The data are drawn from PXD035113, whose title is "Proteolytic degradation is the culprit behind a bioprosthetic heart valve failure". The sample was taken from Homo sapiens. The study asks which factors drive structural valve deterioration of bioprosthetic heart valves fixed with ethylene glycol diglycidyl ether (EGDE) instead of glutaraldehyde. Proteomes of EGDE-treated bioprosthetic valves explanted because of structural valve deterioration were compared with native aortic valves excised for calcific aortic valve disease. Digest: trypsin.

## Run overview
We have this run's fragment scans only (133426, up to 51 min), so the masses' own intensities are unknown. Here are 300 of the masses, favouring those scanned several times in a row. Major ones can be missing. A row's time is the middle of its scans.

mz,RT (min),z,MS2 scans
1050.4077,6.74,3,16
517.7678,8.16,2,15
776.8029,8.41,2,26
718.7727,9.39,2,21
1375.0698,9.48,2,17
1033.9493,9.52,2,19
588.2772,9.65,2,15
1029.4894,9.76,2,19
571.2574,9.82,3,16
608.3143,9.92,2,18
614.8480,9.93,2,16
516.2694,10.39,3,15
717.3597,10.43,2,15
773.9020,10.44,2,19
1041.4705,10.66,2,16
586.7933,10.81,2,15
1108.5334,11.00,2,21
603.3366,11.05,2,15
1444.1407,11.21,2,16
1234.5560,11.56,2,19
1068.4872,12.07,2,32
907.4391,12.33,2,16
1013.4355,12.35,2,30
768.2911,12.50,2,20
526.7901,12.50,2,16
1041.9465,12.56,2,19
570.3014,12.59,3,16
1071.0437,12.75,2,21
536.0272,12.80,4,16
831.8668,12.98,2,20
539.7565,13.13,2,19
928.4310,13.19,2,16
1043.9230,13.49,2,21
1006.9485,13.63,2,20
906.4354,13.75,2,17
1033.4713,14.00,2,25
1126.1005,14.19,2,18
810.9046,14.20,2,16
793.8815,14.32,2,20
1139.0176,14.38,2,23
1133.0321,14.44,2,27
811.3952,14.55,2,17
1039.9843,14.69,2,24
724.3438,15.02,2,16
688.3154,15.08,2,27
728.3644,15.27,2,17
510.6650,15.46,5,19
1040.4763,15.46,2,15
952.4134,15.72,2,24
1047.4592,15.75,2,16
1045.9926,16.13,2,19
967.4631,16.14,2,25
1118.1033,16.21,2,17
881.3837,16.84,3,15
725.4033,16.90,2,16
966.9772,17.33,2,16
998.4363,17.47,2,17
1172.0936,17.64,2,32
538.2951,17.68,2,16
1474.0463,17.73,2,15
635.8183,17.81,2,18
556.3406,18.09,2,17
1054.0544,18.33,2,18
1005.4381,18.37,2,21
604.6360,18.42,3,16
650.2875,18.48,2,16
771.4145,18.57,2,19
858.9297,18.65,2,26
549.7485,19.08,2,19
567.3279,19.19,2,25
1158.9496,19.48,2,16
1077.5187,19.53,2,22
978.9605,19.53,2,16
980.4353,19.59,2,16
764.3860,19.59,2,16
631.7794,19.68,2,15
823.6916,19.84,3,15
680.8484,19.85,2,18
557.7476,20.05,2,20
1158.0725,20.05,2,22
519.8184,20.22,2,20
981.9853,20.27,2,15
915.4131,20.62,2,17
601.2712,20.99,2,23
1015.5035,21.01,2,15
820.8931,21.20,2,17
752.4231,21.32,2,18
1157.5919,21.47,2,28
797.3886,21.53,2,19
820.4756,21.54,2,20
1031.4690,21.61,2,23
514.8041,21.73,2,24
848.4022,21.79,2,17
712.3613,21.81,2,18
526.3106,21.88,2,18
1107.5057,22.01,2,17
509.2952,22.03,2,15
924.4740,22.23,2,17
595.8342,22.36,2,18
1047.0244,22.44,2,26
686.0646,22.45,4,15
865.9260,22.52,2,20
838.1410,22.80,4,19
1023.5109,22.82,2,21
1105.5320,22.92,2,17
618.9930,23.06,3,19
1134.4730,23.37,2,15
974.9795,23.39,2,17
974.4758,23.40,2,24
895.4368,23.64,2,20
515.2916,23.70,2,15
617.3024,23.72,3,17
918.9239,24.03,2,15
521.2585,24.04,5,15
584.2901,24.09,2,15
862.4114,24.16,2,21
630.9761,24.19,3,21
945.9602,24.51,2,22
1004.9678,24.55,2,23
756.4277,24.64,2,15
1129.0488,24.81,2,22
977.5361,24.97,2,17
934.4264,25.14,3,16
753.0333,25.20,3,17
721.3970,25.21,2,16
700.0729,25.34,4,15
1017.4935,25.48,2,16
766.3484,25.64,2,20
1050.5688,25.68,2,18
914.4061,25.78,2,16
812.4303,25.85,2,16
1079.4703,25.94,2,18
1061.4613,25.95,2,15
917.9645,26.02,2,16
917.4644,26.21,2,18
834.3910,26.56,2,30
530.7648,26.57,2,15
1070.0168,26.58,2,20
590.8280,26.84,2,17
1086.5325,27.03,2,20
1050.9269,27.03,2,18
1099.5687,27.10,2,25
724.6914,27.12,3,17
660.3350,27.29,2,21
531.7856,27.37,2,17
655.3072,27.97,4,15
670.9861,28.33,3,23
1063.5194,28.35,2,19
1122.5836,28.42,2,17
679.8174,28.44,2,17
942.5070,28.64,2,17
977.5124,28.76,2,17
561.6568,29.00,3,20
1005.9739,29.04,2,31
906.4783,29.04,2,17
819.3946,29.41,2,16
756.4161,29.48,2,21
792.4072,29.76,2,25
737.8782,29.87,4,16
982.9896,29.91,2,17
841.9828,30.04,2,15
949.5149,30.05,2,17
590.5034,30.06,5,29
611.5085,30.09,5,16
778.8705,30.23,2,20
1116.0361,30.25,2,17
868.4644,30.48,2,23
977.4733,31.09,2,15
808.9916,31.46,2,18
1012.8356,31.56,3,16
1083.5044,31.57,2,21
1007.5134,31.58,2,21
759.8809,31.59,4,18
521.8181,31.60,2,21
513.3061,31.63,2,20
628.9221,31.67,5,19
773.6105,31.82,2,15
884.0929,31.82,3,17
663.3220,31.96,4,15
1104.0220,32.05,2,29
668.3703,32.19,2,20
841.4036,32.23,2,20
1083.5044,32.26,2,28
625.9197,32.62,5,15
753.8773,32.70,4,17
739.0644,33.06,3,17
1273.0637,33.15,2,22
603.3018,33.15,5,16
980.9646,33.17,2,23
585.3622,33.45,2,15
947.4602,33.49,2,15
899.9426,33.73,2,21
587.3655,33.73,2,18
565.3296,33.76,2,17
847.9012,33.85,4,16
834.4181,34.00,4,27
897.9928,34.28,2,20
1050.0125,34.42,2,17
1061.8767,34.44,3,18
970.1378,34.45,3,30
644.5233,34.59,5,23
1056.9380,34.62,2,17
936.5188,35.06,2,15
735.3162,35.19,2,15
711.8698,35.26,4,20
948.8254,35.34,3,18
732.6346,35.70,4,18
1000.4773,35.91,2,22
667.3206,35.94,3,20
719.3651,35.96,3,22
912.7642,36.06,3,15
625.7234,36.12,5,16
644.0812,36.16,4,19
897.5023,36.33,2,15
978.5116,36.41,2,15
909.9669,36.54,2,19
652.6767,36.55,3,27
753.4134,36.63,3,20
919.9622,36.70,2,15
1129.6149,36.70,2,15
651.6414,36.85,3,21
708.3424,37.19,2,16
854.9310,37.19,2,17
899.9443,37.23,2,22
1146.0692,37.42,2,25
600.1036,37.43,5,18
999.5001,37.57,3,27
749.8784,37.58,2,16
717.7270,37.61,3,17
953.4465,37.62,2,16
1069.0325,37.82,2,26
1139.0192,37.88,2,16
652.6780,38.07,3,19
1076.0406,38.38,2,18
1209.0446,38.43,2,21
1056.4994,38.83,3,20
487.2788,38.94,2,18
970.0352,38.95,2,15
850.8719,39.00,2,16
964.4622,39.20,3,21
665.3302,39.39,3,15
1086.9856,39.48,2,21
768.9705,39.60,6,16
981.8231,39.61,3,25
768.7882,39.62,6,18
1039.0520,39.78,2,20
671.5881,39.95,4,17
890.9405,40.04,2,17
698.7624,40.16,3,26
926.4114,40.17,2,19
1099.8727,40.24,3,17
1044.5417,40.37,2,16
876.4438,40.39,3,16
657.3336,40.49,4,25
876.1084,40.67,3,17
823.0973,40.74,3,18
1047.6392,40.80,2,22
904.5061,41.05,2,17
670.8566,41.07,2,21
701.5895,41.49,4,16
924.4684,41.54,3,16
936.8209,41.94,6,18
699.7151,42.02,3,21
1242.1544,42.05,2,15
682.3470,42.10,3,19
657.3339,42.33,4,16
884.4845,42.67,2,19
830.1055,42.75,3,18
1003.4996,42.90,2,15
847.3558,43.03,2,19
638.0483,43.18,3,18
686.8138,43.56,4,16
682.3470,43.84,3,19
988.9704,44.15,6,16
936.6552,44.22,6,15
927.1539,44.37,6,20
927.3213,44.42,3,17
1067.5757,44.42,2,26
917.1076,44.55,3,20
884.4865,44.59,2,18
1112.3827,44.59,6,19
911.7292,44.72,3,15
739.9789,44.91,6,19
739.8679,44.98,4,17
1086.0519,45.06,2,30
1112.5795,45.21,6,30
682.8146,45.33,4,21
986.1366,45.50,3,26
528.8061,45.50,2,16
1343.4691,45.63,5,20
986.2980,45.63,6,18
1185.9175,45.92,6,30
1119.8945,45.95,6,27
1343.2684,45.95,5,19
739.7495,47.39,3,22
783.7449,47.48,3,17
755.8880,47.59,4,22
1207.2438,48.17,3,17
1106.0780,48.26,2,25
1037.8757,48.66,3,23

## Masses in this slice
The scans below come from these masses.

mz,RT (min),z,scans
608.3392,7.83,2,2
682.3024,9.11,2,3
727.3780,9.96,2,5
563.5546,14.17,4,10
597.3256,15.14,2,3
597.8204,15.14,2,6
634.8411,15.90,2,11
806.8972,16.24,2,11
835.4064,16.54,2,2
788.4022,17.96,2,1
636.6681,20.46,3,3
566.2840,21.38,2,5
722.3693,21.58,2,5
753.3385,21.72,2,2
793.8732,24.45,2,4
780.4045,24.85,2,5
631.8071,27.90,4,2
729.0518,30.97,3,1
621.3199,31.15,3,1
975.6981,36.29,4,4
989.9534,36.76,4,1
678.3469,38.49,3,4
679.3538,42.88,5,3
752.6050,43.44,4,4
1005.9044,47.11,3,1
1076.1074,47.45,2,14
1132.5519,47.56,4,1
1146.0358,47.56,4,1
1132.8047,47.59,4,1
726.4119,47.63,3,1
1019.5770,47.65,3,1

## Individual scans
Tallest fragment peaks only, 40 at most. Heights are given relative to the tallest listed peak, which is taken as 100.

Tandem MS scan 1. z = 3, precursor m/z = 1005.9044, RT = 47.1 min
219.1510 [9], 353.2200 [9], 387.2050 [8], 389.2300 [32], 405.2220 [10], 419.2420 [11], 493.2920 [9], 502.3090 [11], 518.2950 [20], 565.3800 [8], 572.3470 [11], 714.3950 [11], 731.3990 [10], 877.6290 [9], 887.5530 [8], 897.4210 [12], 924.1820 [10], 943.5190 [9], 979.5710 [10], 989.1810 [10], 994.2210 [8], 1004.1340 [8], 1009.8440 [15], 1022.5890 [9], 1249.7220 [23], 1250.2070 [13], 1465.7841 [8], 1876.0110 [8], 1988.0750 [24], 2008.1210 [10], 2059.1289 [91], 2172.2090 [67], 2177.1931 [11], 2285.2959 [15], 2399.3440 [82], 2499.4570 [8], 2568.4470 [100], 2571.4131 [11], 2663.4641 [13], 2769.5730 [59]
Annotated peaks:
ion	m/z
a2	219.1510
b5	518.2950
b7-NH3	714.3950
b7	731.3990
y22++	1249.7220
y17	1988.0750
y18	2059.1289
y19	2172.2090
y20	2285.2959
y21	2399.3440
y25	2769.5730
Best hit: VFSLAVNLIAIDSQVLC[+57.0215]GAVKW[+15.9949]LILEK
Match confidence: 0.30

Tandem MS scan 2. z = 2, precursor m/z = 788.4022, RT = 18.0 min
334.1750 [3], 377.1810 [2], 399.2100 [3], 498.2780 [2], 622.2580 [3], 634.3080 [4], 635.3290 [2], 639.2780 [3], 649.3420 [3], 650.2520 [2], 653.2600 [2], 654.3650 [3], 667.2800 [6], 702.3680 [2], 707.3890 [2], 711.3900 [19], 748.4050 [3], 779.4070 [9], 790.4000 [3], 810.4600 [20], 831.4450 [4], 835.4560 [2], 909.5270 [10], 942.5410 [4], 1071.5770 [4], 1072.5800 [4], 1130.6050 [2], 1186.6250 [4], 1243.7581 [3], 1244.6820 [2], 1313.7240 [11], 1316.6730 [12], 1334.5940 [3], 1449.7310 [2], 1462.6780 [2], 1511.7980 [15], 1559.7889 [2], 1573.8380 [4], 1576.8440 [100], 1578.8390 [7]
Annotated peaks:
ion	m/z
y3	399.2100
y4	498.2780
a5	639.2780
b5-NH3	650.2520
y6	654.3650
b5	667.2800
y7	711.3900
prec-H2O++	779.4070
y8	810.4600
y9	909.5270
y10	1072.5800
y11	1186.6250
Best hit: LEM[+15.9949]NYVVGGVVSHR
Match confidence: 0.99
Probably co-isolated: YVNKEIQNAVNGVK (2+), giving b3 377.1810, y9 942.5410, y10 1071.5770, y12 1313.7240

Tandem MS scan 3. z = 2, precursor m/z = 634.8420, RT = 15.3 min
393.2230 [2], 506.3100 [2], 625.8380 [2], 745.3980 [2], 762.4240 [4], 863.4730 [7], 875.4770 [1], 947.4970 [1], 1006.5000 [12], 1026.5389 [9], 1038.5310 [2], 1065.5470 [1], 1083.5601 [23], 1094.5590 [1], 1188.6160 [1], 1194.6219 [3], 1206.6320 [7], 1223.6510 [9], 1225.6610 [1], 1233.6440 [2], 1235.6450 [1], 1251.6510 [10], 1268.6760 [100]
Annotated peaks:
ion	m/z
y3	393.2230
y4	506.3100
prec-H2O++	625.8380
y6-NH3	745.3980
y6	762.4240
y7	863.4730
b8	947.4970
y8	1026.5389
y9-H2O	1065.5470
y9	1083.5601
b9	1094.5590
prec	1268.6760
Best hit: [+57.0215]-KGYTQQLAFR
Match confidence: 0.65
Could also be: K[+57.0215]GYTQQLAFR (0.25)
Positional isomers that this scan does not fully resolve.

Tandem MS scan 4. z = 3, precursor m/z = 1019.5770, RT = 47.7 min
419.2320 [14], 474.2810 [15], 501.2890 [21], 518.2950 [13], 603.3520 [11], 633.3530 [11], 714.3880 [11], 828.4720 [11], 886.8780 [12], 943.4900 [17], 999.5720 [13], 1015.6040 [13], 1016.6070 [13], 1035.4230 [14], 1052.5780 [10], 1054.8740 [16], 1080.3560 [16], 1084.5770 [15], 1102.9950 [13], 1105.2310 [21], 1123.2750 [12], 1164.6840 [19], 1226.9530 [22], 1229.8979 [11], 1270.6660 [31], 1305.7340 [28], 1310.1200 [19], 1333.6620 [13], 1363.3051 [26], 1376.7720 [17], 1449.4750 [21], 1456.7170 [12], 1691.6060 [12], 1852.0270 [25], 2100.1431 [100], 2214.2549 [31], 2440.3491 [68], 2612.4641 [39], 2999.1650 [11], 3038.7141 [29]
Annotated peaks:
ion	m/z
internal FSLA	419.2320
b5	518.2950
b7-NH3	714.3880
y23++	1305.7340
y18	2100.1431
y21	2440.3491
Best hit: VFSLAVNLIAIDSQVLC[+57.0215]GAVK[+57.0215]WLILEK
Match confidence: 0.20
Could also be: VFSLAVNLIAIDSQVLC[+57.0215]GAVKWLILE[+57.0215]K (0.10); VFSLAVNLIAID[+57.0215]SQVLC[+57.0215]GAVKWLILEK (0.10)
Positional isomers that this scan does not fully resolve.

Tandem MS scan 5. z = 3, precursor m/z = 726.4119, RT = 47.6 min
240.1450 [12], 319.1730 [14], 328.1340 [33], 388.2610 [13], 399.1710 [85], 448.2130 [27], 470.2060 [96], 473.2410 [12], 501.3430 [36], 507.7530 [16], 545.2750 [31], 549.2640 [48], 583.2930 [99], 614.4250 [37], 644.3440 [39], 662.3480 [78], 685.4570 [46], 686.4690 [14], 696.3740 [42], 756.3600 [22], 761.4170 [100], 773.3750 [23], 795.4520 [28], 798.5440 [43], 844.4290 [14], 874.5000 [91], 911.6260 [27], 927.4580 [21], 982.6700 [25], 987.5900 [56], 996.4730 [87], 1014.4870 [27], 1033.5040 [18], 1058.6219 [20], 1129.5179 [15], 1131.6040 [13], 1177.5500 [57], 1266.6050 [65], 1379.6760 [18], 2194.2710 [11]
Annotated peaks:
ion	m/z
y3	388.2610
y4	501.3430
b4	545.2750
y5	614.4250
b5	644.3440
y6	685.4570
b6-NH3	756.3600
b6	773.3750
y7	798.5440
b7	844.4290
y8	911.6260
b8-H2O	927.4580
y9	982.6700
b9-H2O	1014.4870
b10-H2O	1177.5500
b11	1266.6050
b12	1379.6760
Best hit: [+26.0157]-QLYNVEATSYALLALLQLK
Match confidence: 0.85

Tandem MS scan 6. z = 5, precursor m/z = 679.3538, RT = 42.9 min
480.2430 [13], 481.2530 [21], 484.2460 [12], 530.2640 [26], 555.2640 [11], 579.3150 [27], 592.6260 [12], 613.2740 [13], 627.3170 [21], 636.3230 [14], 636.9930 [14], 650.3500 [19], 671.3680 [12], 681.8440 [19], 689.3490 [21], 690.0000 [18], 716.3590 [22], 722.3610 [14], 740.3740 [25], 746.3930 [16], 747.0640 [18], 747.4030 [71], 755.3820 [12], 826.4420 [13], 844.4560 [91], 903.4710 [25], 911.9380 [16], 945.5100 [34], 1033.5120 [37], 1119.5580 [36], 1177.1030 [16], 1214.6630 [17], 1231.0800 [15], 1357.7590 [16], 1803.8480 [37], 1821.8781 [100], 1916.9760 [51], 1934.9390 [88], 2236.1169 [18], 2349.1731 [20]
Annotated peaks:
ion	m/z
y4	480.2430
internal PAVFD	530.2640
y5	579.3150
b12-H2O++	627.3170
b12++	636.3230
y6	650.3500
b18+++	689.3490
b19+++	722.3610
y7	747.4030
y8-H2O	826.4420
y8	844.4560
y9	945.5100
b18++	1033.5120
b16-H2O	1803.8480
b16	1821.8781
b17-H2O	1916.9760
b17	1934.9390
b20	2236.1169
b21	2349.1731
Best hit: ELKDDLKGDLSGHFEHLMVALVTPPAVFDAK
Match confidence: 0.90

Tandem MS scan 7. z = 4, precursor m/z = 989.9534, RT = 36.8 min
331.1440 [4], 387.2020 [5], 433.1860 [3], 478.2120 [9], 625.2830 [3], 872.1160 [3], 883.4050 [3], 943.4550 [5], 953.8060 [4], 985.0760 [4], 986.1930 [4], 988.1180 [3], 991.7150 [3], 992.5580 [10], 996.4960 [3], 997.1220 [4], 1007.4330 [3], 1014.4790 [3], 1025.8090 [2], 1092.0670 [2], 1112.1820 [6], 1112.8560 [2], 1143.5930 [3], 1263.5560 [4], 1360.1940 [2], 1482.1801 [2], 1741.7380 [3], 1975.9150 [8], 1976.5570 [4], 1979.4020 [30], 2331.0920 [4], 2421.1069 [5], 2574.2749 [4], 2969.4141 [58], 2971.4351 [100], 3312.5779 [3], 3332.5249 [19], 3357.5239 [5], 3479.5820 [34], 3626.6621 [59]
Annotated peaks:
ion	m/z
b2	331.1440
b3	478.2120
b4	625.2830
y7	883.4050
y8	996.4960
y27+++	997.1220
y30	3332.5249
y31	3479.5820
y32	3626.6621
Best hit: [+57.0215]-LC[+57.0215]FFPFVENGHSESSGQTHLEGDTVQIIC[+57.0215]NTGYR
Match confidence: 0.40

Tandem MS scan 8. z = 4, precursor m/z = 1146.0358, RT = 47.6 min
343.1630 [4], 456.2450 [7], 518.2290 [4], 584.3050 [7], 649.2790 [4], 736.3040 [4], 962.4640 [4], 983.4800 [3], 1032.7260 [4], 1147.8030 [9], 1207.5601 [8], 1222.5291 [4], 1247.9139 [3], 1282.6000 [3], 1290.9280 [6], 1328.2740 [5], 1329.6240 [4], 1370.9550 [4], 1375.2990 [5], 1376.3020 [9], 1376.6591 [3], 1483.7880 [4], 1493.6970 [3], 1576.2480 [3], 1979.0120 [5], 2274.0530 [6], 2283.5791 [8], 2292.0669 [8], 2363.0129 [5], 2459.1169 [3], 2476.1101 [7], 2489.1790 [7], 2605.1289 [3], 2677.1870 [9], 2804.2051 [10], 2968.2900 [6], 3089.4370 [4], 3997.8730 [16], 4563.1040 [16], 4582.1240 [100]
Annotated peaks:
ion	m/z
b3	343.1630
b4	456.2450
y4	518.2290
b5	584.3050
y5	649.2790
y6	736.3040
y8	962.4640
y27++	1576.2480
y20	2363.0129
y21-NH3	2459.1169
y21	2476.1101
y22	2605.1289
y24	2804.2051
y34	3997.8730
Best hit: LDNLQQEIDFLTALYQAELSQM[+15.9949]QTQISETNVILSMDNNR plus a calcium ion in place of two protons (+37.947 Da), site not determined
Match confidence: 0.40

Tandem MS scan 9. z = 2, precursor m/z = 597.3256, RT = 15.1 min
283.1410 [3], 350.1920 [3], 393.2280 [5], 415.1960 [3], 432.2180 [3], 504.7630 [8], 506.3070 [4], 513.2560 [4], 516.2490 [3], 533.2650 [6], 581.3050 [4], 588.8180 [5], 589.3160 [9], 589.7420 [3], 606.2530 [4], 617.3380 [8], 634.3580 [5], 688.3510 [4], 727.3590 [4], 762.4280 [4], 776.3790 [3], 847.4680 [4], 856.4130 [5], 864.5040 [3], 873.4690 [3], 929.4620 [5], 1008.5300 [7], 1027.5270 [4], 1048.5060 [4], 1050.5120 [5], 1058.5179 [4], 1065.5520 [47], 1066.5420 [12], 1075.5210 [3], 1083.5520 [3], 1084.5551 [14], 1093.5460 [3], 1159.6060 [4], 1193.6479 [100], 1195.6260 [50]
Annotated peaks:
ion	m/z
y3	393.2280
b4-NH3	415.1960
b4	432.2180
y8++	504.7630
y4	506.3070
prec-NH3++	588.8180
y5-NH3	617.3380
y5	634.3580
b6	688.3510
y6	762.4280
y8	1008.5300
y9-NH3	1048.5060
y9	1065.5520
prec	1193.6479
Best hit: KGYT[-18.0106]QQLAFR
Match confidence: 0.90

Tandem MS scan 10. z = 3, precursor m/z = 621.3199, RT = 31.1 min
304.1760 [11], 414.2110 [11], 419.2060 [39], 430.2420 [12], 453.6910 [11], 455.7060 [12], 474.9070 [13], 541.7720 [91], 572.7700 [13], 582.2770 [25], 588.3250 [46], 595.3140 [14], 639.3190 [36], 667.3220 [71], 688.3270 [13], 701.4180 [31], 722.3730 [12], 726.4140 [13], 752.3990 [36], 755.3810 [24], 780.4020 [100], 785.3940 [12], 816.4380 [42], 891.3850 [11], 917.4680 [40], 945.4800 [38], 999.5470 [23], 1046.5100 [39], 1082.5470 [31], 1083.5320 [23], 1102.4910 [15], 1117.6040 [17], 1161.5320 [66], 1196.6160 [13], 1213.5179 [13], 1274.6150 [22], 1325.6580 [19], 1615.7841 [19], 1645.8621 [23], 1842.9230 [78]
Annotated peaks:
ion	m/z
b2	304.1760
internal IWN	414.2110
b3	419.2060
y8++	541.7720
y4	588.3250
b5	667.3220
y5	701.4180
y11++	722.3730
b6	780.4020
y6	816.4380
b7	917.4680
y7	945.4800
b8	1046.5100
y8	1082.5470
b9	1161.5320
b10	1274.6150
y10-NH3	1325.6580
Best hit: RFN[+0.9840]TFIHEDIWNIR
Match confidence: 0.99

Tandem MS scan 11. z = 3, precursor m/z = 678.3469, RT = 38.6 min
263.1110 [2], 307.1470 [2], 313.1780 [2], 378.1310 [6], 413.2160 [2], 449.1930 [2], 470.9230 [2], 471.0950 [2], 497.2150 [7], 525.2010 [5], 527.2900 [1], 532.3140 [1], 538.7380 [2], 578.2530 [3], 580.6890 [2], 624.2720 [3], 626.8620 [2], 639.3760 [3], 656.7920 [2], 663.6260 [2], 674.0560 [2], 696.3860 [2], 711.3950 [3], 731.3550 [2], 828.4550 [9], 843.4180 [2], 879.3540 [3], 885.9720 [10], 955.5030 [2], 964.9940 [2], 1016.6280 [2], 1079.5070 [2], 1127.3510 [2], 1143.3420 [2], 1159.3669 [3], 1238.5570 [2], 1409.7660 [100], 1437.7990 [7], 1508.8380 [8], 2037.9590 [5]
Annotated peaks:
ion	m/z
b3	378.1310
b4	525.2010
b5	624.2720
y11-H2O++	696.3860
y13++	828.4550
y6-H2O	843.4180
y14++	885.9720
y11	1409.7660
y12	1508.8380
Best hit: DFDFVPPVVRW[+15.9949]LNEQR
Match confidence: 0.30

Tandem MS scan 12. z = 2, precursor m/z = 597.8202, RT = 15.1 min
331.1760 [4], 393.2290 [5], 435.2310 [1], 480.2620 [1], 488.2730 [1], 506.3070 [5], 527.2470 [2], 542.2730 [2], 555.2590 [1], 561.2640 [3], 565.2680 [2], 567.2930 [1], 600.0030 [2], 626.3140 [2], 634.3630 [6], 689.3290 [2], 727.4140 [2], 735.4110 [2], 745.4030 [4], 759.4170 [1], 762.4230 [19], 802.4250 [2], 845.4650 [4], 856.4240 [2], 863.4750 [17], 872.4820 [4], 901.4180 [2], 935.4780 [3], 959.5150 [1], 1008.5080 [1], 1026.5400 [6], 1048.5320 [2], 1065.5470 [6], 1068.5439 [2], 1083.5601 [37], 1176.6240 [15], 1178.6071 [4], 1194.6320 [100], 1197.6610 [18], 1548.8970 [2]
Annotated peaks: nothing assigned
Best hit: not identified

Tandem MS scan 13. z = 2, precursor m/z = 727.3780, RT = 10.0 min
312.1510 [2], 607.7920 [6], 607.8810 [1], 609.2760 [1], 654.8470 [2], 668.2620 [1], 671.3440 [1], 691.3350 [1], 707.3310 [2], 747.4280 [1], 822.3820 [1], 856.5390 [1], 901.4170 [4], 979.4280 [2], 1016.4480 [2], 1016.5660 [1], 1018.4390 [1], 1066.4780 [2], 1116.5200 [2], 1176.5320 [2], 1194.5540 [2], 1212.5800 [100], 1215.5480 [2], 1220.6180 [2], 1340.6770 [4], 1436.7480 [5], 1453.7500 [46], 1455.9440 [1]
Annotated peaks:
ion	m/z
y6	707.3310
b7	747.4280
y8	901.4170
y9	1016.4480
y11-H2O	1194.5540
y11	1212.5800
b11	1220.6180
y12	1340.6770
prec	1453.7500
Best hit: LKPVDGHC[+57.0215]ALESK
Match confidence: 0.99

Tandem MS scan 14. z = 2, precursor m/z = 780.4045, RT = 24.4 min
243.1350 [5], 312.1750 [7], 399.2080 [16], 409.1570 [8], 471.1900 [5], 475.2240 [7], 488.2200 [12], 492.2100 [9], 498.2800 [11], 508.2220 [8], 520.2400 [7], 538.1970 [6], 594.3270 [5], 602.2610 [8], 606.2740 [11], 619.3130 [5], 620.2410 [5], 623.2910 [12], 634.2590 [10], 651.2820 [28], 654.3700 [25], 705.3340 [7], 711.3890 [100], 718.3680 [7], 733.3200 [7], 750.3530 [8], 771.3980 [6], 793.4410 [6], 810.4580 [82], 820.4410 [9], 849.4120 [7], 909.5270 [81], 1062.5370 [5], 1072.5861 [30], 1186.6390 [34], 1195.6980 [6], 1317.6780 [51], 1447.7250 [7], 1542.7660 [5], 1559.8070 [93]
Relative to scan 2, this peptide measures about 16.00 Da lighter. Shared peaks include that scan's y3, y4, y6, y7, y8, y9, y10 and y11. Shifted by that mass: that scan's b5 to 651.2820.
Annotated peaks:
ion	m/z
b2	243.1350
y2	312.1750
y3	399.2080
internal MNY	409.1570
b4-NH3	471.1900
b4	488.2200
y4	498.2800
internal MNYV	508.2220
internal EMNY	538.1970
a5	623.2910
b5-NH3	634.2590
b5	651.2820
y6	654.3700
y7	711.3890
b6-NH3	733.3200
b6	750.3530
prec-H2O++	771.3980
y8-NH3	793.4410
y8	810.4580
b7	849.4120
y9	909.5270
b10	1062.5370
y10	1072.5861
y11	1186.6390
y12	1317.6780
prec	1559.8070
Best hit: LEMNYVVGGVVSHR
Match confidence: 0.99

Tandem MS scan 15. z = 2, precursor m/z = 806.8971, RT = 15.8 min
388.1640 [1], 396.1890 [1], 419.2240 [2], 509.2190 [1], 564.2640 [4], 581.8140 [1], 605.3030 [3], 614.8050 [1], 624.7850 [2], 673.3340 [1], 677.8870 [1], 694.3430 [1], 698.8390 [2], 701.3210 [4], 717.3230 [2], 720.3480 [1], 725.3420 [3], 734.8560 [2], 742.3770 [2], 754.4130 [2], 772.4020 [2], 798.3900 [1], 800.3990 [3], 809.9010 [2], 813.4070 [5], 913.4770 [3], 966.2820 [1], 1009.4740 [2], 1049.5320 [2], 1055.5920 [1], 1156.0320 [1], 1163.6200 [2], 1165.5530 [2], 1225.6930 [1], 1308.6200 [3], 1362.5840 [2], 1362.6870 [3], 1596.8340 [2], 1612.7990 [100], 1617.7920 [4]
Annotated peaks:
ion	m/z
internal WNS	388.1640
y4	419.2240
b5	564.2640
y10++	581.8140
y5	605.3030
y12-NH3++	673.3340
b6	701.3210
y6-NH3	725.3420
y6	742.3770
a7	772.4020
prec-NH3++	798.3900
b7	800.3990
y7	813.4070
y9	1049.5320
b11	1308.6200
y12	1362.6870
prec	1612.7990
Best hit: YSAELHVAHWNSAK
Match confidence: 0.99

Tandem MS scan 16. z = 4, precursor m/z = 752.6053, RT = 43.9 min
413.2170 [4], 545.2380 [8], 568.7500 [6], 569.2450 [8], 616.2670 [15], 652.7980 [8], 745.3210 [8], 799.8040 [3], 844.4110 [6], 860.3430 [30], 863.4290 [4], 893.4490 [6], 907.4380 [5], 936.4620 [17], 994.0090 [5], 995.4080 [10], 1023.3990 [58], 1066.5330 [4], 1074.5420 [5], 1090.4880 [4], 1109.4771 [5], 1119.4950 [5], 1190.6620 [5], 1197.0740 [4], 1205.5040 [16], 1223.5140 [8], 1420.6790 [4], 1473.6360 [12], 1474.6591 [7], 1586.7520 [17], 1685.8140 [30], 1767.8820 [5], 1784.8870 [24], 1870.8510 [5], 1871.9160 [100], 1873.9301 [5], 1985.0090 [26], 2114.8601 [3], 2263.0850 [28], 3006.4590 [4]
Annotated peaks: nothing assigned
Best hit: none found

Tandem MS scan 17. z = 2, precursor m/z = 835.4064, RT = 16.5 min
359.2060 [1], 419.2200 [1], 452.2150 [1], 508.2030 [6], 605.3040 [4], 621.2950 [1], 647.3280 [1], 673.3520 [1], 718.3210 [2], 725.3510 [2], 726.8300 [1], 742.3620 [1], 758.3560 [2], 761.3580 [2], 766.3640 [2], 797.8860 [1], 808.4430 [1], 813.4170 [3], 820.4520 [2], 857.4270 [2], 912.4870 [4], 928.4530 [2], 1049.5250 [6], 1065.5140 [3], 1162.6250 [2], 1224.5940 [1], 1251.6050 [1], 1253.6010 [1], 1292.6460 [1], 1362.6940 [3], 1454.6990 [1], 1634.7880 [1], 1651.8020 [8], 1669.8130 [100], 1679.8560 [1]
Relative to scan 15, this peptide measures about 57.02 Da heavier. The peaks in common include scan 15's y4, y5, y6, y9 and y12. Moved by the same mass: scan 15's b5 to 621.2950, b6 to 758.3560, b7 to 857.4270.
Annotated peaks:
ion	m/z
y4	419.2200
b4	508.2030
y5	605.3040
b5	621.2950
b12-NH3++	718.3210
y13++	725.3510
b12++	726.8300
y6	742.3620
b6	758.3560
b7	857.4270
b8	928.4530
y9	1049.5250
b9	1065.5140
y10	1162.6250
b10	1251.6050
y12	1362.6940
prec	1669.8130
Best hit: [+57.0215]-YSAELHVAHWNSAK
Match confidence: 0.70

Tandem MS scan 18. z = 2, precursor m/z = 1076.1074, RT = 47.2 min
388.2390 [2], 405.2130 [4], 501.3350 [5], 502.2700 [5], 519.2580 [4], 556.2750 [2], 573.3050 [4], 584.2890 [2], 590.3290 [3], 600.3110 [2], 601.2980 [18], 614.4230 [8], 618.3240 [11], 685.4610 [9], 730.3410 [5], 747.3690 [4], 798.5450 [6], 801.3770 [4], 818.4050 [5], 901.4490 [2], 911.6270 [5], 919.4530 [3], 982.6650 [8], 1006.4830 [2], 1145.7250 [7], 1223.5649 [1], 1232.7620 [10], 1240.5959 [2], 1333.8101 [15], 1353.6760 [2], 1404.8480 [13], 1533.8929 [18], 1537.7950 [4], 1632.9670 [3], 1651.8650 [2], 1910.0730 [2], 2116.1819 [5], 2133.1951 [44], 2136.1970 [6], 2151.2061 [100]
Relative to scan 5, this peptide measures about 26.01 Da lighter. The peaks in common include scan 5's y4, y5, y6, y7, y8 and y9. Moved by the same mass: scan 5's b4 to 519.2580, b5 to 618.3240, b6 to 747.3690, b7 to 818.4050, b11 to 1240.5959.
Annotated peaks:
ion	m/z
b3	405.2130
y4	501.3350
b4	519.2580
a5	590.3290
b5-H2O	600.3110
b5-NH3	601.2980
y5	614.4230
b5	618.3240
y6	685.4610
b6-NH3	730.3410
b6	747.3690
y7	798.5450
b7-NH3	801.3770
b7	818.4050
b8-H2O	901.4490
y8	911.6270
b8	919.4530
y9	982.6650
b9	1006.4830
y10	1145.7250
b11-NH3	1223.5649
y11	1232.7620
b11	1240.5959
y12	1333.8101
b12	1353.6760
y13	1404.8480
y14	1533.8929
b14	1537.7950
y15	1632.9670
y17	1910.0730
prec	2151.2061
Best hit: QLYNVEATSYALLALLQLK
Match confidence: 0.99

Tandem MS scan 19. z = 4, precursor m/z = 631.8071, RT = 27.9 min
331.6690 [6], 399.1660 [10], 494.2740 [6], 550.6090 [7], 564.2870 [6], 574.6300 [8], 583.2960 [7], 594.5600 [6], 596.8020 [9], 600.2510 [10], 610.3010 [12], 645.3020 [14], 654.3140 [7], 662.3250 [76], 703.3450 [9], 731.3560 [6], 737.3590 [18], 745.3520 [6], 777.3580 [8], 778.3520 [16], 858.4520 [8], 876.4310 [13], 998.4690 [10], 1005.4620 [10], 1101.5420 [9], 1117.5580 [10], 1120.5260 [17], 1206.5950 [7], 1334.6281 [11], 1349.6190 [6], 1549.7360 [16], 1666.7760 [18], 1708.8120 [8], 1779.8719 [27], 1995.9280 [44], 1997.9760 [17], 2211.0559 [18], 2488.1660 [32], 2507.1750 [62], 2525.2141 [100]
Annotated peaks:
ion	m/z
y5++	331.6690
internal DKLH	494.2740
b16+++	583.2960
y5-NH3	645.3020
y5	662.3250
b8	745.3520
y6	777.3580
b9	858.4520
y7	876.4310
y16++	998.4690
y13	1666.7760
y14	1779.8719
y16	1995.9280
Best hit: GAFAS[-18.0106]LSELHC[+57.0215]DKLHVDPENFR
Match confidence: 0.30

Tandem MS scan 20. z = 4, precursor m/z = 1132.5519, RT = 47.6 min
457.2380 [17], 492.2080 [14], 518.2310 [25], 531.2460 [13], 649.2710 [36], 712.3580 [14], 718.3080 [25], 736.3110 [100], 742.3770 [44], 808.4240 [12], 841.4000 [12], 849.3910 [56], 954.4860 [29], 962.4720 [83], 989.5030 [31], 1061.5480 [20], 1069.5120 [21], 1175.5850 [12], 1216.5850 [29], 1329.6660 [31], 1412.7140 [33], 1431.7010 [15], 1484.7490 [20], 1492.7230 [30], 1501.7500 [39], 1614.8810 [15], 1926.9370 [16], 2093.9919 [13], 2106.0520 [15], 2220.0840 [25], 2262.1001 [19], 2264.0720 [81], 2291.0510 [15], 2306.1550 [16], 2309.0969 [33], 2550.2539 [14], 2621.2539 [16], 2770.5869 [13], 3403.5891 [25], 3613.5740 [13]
Annotated peaks:
ion	m/z
internal YQAE	492.2080
y4	518.2310
y5	649.2710
b6	712.3580
y6	736.3110
b7	841.4000
y7	849.3910
b8	954.4860
y8	962.4720
y9	1061.5480
b9	1069.5120
y10	1175.5850
b10	1216.5850
b11	1329.6660
b12-H2O	1412.7140
b13-NH3	1484.7490
y13	1492.7230
b13	1501.7500
y18	2093.9919
b18	2106.0520
y20-H2O	2291.0510
b20	2306.1550
y20	2309.0969
Best hit: LDNLQQEIDFLTALYQAELSQMQTQISETNVILSMDNNR
Match confidence: 0.99

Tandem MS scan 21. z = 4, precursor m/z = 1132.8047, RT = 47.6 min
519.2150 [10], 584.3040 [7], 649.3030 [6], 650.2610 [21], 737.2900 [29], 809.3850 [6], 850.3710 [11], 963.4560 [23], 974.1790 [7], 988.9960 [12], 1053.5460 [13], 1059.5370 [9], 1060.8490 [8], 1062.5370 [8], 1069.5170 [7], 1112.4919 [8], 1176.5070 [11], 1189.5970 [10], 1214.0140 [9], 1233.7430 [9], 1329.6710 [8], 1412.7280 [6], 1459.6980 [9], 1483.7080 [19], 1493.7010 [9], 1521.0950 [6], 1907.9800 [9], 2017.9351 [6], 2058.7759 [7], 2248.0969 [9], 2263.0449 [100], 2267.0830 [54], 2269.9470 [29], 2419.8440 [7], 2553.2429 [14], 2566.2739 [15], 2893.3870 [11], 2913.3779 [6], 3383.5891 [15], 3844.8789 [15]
Relative to scan 20, this peptide measures about 1.01 Da heavier. The peaks in common include scan 20's b9 and b11. Shifted by that mass: that scan's y9 to 1062.5370.
Annotated peaks:
ion	m/z
y4	519.2150
b5	584.3040
y5	650.2610
y6	737.2900
y7	850.3710
y8	963.4560
y9	1062.5370
b9	1069.5170
b11	1329.6710
b12-H2O	1412.7280
y13	1493.7010
Best hit: LDNLQQEIDFLTALYQAELSQMQTQISETNVILSMDNN[+0.9840]R
Match confidence: 0.50
Could also be: LDNLQQEIDFLTALYQAELSQMQTQISETNVILSMDN[+0.9840]NR (0.35)
Positional isomers that this scan does not fully resolve.

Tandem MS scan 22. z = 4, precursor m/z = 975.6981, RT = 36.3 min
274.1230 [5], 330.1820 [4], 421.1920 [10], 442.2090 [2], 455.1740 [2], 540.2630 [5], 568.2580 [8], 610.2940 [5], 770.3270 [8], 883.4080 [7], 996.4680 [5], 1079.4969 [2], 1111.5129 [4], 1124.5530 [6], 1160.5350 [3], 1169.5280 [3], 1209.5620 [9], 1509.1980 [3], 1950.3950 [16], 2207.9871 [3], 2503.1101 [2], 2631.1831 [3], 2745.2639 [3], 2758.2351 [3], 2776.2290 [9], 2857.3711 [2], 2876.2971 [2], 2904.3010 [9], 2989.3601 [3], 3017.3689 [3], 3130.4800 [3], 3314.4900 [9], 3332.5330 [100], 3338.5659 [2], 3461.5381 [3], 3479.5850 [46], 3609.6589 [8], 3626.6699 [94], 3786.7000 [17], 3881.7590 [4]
Annotated peaks:
ion	m/z
b2	274.1230
b3	421.1920
y7++	442.2090
internal C[+57.0215]FF	455.1740
a4	540.2630
b4	568.2580
y5	610.2940
y6	770.3270
y7	883.4080
y30+++	1111.5129
y9	1124.5530
y31+++	1160.5350
y32+++	1209.5620
b27++	1509.1980
prec++	1950.3950
b25-H2O	2758.2351
b25	2776.2290
a26	2876.2971
b26	2904.3010
y27	2989.3601
b27	3017.3689
b28	3130.4800
y30-H2O	3314.4900
y30	3332.5330
y31	3479.5850
y32-NH3	3609.6589
y32	3626.6699
y33	3786.7000
Best hit: LC[+57.0215]FFPFVENGHSESSGQTHLEGDTVQIIC[+57.0215]NTGYR
Match confidence: 0.90

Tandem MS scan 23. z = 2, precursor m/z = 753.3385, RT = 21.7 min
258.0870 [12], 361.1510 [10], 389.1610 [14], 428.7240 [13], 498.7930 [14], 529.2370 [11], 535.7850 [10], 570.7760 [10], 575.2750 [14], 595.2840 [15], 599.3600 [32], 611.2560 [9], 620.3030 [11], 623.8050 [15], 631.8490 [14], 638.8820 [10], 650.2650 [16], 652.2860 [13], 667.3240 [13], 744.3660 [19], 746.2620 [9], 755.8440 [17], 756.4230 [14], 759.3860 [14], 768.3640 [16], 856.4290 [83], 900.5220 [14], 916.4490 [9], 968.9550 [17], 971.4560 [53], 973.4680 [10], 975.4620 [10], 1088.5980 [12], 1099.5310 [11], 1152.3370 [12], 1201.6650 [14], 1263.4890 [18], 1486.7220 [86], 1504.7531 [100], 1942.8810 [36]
Annotated peaks:
ion	m/z
y7++	428.7240
y5	599.3600
y10++	623.8050
y11++	667.3240
y6	759.3860
y7	856.4290
y8	971.4560
y9	1099.5310
Best hit: DGSFQDPC[+57.0215]PVLDR
Match confidence: 0.99

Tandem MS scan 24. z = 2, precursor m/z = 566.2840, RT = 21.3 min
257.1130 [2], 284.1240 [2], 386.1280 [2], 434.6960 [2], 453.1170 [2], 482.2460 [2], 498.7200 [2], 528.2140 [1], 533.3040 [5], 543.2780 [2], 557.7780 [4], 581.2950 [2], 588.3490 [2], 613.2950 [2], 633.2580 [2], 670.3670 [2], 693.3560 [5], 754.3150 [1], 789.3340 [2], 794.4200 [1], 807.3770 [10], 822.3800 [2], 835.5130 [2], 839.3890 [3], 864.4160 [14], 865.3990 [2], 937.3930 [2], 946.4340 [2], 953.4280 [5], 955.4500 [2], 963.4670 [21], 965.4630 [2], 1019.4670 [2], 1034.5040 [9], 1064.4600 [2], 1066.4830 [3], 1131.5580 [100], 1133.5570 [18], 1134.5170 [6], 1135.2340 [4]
Annotated peaks:
ion	m/z
y5	533.3040
y7	807.3770
y9-NH3	946.4340
y9	963.4670
y10	1034.5040
prec	1131.5580
Best hit: PAVGNC[+57.0215]SSALR
Match confidence: 0.99

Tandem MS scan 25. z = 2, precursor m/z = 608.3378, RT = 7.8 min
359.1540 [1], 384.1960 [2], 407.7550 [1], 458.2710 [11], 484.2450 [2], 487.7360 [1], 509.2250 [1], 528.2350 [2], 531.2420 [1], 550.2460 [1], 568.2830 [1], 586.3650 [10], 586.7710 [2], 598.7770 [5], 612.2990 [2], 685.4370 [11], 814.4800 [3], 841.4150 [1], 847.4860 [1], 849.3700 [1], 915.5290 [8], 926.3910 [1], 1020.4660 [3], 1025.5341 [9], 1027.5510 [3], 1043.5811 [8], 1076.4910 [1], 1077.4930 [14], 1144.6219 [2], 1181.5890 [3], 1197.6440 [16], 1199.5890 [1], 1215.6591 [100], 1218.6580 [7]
Annotated peaks:
ion	m/z
internal QTE	359.1540
y4	458.2710
b5	531.2420
y5	586.3650
b6-H2O	612.2990
y6	685.4370
y7	814.4800
y8	915.5290
y9	1043.5811
y10	1144.6219
Best hit: ATQTEVKPSVR
Match confidence: 0.99

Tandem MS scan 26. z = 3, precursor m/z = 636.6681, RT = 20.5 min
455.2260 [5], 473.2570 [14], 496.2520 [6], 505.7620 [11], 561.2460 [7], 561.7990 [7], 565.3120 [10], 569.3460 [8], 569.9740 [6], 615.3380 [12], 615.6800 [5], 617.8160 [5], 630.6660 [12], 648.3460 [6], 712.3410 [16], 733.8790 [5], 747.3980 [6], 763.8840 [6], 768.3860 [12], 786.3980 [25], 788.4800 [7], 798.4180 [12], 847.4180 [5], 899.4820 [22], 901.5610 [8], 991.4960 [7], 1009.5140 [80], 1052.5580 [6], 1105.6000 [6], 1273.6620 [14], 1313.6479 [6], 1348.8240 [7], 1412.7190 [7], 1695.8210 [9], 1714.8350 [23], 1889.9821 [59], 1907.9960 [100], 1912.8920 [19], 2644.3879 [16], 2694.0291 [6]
Annotated peaks:
ion	m/z
y8-H2O++	496.2520
y9++	561.7990
y4	565.3120
y14+++	569.9740
prec-CH4SO+++	615.3380
prec-H2O+++	630.6660
y5-CH4SO	648.3460
y5	712.3410
y12++	733.8790
b7-H2O	768.3860
b7	786.3980
b8	899.4820
y8-H2O	991.4960
y8	1009.5140
prec	1907.9960
Best hit: EALKESQLPTVM[+15.9949]DFRK
Match confidence: 0.90

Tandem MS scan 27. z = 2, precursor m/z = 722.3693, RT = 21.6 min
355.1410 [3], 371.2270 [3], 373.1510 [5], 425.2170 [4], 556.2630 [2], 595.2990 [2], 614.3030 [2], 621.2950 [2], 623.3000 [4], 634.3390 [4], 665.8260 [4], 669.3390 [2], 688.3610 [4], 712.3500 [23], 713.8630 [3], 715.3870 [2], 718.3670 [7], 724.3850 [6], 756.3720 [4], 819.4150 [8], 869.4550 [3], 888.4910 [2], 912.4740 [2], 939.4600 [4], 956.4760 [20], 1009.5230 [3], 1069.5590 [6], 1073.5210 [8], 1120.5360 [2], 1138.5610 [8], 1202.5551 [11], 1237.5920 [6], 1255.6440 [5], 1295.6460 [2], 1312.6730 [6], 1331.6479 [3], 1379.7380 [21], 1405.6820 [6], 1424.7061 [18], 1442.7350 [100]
Annotated peaks:
ion	m/z
b3	371.2270
y3	425.2170
y4	556.2630
y11++	665.8260
y5	669.3390
b6	688.3610
prec-NH3++	713.8630
y6	756.3720
y7	869.4550
b8	888.4910
y9	1073.5210
y10-CH4SO	1138.5610
y10	1202.5551
Best hit: LKEGM[+15.9949]LSIMSYR
Match confidence: 0.99
Probably co-isolated: EGWIHTVC[+57.0215]INGR (2+), giving b3 373.1510, y6 718.3670, y7 819.4150, y8 956.4760, y9 1069.5590, y10 1255.6440

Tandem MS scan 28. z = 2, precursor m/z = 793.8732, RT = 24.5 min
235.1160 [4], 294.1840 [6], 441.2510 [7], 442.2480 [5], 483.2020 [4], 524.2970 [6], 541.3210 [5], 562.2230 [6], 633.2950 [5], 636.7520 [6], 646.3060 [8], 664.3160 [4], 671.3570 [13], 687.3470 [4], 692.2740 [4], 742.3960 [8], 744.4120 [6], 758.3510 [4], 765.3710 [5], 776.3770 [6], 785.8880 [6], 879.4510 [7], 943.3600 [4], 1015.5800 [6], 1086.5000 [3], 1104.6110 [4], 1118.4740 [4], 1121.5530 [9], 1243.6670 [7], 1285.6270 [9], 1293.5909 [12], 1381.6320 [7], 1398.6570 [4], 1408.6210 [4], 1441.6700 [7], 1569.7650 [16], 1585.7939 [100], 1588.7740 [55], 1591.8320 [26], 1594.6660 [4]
Annotated peaks:
ion	m/z
y2	294.1840
y3	441.2510
b5-H2O	562.2230
y5	671.3570
y6	742.3960
y7	879.4510
y9	1121.5530
b11	1293.5909
y11-NH3	1381.6320
y11	1398.6570
Best hit: STNYNQHAMVFFK
Match confidence: 0.99

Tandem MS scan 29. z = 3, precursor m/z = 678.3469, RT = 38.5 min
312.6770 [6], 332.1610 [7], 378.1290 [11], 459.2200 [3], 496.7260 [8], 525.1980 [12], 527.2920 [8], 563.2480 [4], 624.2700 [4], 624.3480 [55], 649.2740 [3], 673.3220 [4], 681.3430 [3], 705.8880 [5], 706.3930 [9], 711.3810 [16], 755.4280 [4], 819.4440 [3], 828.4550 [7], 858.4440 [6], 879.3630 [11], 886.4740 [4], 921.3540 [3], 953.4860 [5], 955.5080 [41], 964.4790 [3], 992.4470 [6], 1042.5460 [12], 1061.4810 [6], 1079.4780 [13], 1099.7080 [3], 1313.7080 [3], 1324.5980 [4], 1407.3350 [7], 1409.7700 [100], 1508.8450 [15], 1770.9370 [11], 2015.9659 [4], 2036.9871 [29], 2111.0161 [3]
Annotated peaks:
ion	m/z
b3	378.1290
b4	525.1980
b5	624.2700
y13-H2O++	819.4440
y13++	828.4550
y11	1409.7700
y12	1508.8450
y14	1770.9370
Best hit: DFDFVPPVVRW[+15.9949]LNEQR
Match confidence: 0.20
Could also be: DFDFVP[+15.9949]PVVRWLNEQR (0.10); DFDFVPP[+15.9949]VVRWLNEQR (0.10)
Positional isomers that this scan does not fully resolve.

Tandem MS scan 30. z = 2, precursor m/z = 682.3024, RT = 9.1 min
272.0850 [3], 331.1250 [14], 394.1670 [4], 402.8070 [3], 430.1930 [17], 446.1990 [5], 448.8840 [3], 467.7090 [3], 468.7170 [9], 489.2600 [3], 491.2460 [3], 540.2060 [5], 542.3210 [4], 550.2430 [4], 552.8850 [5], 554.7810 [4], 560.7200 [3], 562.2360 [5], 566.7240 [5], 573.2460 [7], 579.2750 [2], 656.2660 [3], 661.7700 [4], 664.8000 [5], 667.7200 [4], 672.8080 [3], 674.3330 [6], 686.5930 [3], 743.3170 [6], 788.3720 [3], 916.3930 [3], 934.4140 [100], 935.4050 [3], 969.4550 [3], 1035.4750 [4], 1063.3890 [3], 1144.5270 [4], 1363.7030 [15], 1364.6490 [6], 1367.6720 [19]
Annotated peaks:
ion	m/z
b3	331.1250
b4	430.1930
y8++	467.7090
b7	743.3170
y8-H2O	916.3930
y8	934.4140
Best hit: SDQVPDTESETR
Match confidence: 0.50

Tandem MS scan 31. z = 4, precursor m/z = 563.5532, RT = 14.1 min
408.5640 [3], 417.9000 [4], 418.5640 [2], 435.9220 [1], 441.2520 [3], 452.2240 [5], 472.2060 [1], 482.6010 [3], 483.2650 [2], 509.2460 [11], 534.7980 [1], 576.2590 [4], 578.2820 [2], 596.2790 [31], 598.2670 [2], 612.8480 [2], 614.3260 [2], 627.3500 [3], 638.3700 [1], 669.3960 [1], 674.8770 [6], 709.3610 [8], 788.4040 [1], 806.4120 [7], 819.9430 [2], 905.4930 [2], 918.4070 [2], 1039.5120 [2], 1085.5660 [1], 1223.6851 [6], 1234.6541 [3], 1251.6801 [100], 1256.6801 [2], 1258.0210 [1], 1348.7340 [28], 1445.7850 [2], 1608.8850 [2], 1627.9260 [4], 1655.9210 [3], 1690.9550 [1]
Annotated peaks:
ion	m/z
b8++	452.2240
b9++	509.2460
y11++	674.8770
y11	1348.7340
Best hit: FNSPLDKTNSLIWTTRTTR
Match confidence: 0.60

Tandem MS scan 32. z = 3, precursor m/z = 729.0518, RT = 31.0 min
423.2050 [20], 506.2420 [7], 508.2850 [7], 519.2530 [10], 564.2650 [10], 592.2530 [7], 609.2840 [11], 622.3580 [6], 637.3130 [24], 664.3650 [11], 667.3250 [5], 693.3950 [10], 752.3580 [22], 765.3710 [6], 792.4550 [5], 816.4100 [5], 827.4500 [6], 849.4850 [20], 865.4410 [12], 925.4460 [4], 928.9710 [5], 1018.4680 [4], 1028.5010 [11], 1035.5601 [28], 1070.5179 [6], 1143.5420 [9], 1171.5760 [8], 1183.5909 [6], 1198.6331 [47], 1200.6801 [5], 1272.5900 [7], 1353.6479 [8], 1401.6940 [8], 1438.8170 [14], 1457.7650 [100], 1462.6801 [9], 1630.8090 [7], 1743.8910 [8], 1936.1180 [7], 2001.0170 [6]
Annotated peaks:
ion	m/z
y10++	609.2840
y5	664.3650
y13++	765.3710
y16++	928.9710
y9-H2O	1070.5179
y12	1401.6940
y14	1630.8090
y15	1743.8910
y18	2001.0170
Best hit: LAGSLLTQALESHAEGFRER
Match confidence: 0.90
Probably co-isolated: MKYWGVASFLQK (2+), giving b3 423.2050, y5 622.3580, y6 693.3950, y8 849.4850, y9 1035.5601, y10 1198.6331

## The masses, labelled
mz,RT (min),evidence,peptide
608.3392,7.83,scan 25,ATQTEVKPSVR
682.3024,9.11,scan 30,SDQVPDTESETR (only a guess)
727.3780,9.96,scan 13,LKPVDGHC[+57.0215]ALESK
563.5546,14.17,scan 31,FNSPLDKTNSLIWTTRTTR (uncertain)
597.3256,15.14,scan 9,KGYT[-18.0106]QQLAFR
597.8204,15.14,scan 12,unlabelled
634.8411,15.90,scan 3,[+57.0215]-KGYTQQLAFR (site uncertain)
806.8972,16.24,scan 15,YSAELHVAHWNSAK
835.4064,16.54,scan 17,[+57.0215]-YSAELHVAHWNSAK (uncertain)
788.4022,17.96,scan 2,LEM[+15.9949]NYVVGGVVSHR
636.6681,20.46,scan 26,EALKESQLPTVM[+15.9949]DFRK
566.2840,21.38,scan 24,PAVGNC[+57.0215]SSALR
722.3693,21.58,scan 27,LKEGM[+15.9949]LSIMSYR
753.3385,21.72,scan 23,DGSFQDPC[+57.0215]PVLDR
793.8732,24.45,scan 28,STNYNQHAMVFFK
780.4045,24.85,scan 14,LEMNYVVGGVVSHR
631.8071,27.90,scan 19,GAFAS[-18.0106]LSELHC[+57.0215]DKLHVDPENFR (only a guess)
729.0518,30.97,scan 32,LAGSLLTQALESHAEGFRER
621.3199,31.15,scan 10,RFN[+0.9840]TFIHEDIWNIR
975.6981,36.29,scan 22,LC[+57.0215]FFPFVENGHSESSGQTHLEGDTVQIIC[+57.0215]NTGYR
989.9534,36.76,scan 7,[+57.0215]-LC[+57.0215]FFPFVENGHSESSGQTHLEGDTVQIIC[+57.0215]NTGYR (only a guess)
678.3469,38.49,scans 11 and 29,DFDFVPPVVRW[+15.9949]LNEQR (only a guess)
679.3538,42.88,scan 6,ELKDDLKGDLSGHFEHLMVALVTPPAVFDAK
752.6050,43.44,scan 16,unlabelled
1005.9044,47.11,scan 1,VFSLAVNLIAIDSQVLC[+57.0215]GAVKW[+15.9949]LILEK (only a guess)
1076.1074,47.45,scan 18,QLYNVEATSYALLALLQLK
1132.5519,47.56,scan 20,LDNLQQEIDFLTALYQAELSQMQTQISETNVILSMDNNR
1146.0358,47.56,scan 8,"LDNLQQEIDFLTALYQAELSQM[+15.9949]QTQISETNVILSMDNNR plus a calcium ion in place of two protons (+37.947 Da), site not determined (only a guess)"
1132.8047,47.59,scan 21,LDNLQQEIDFLTALYQAELSQMQTQISETNVILSMDNN[+0.9840]R (site uncertain)
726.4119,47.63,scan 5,[+26.0157]-QLYNVEATSYALLALLQLK
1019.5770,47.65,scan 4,VFSLAVNLIAIDSQVLC[+57.0215]GAVK[+57.0215]WLILEK (only a guess)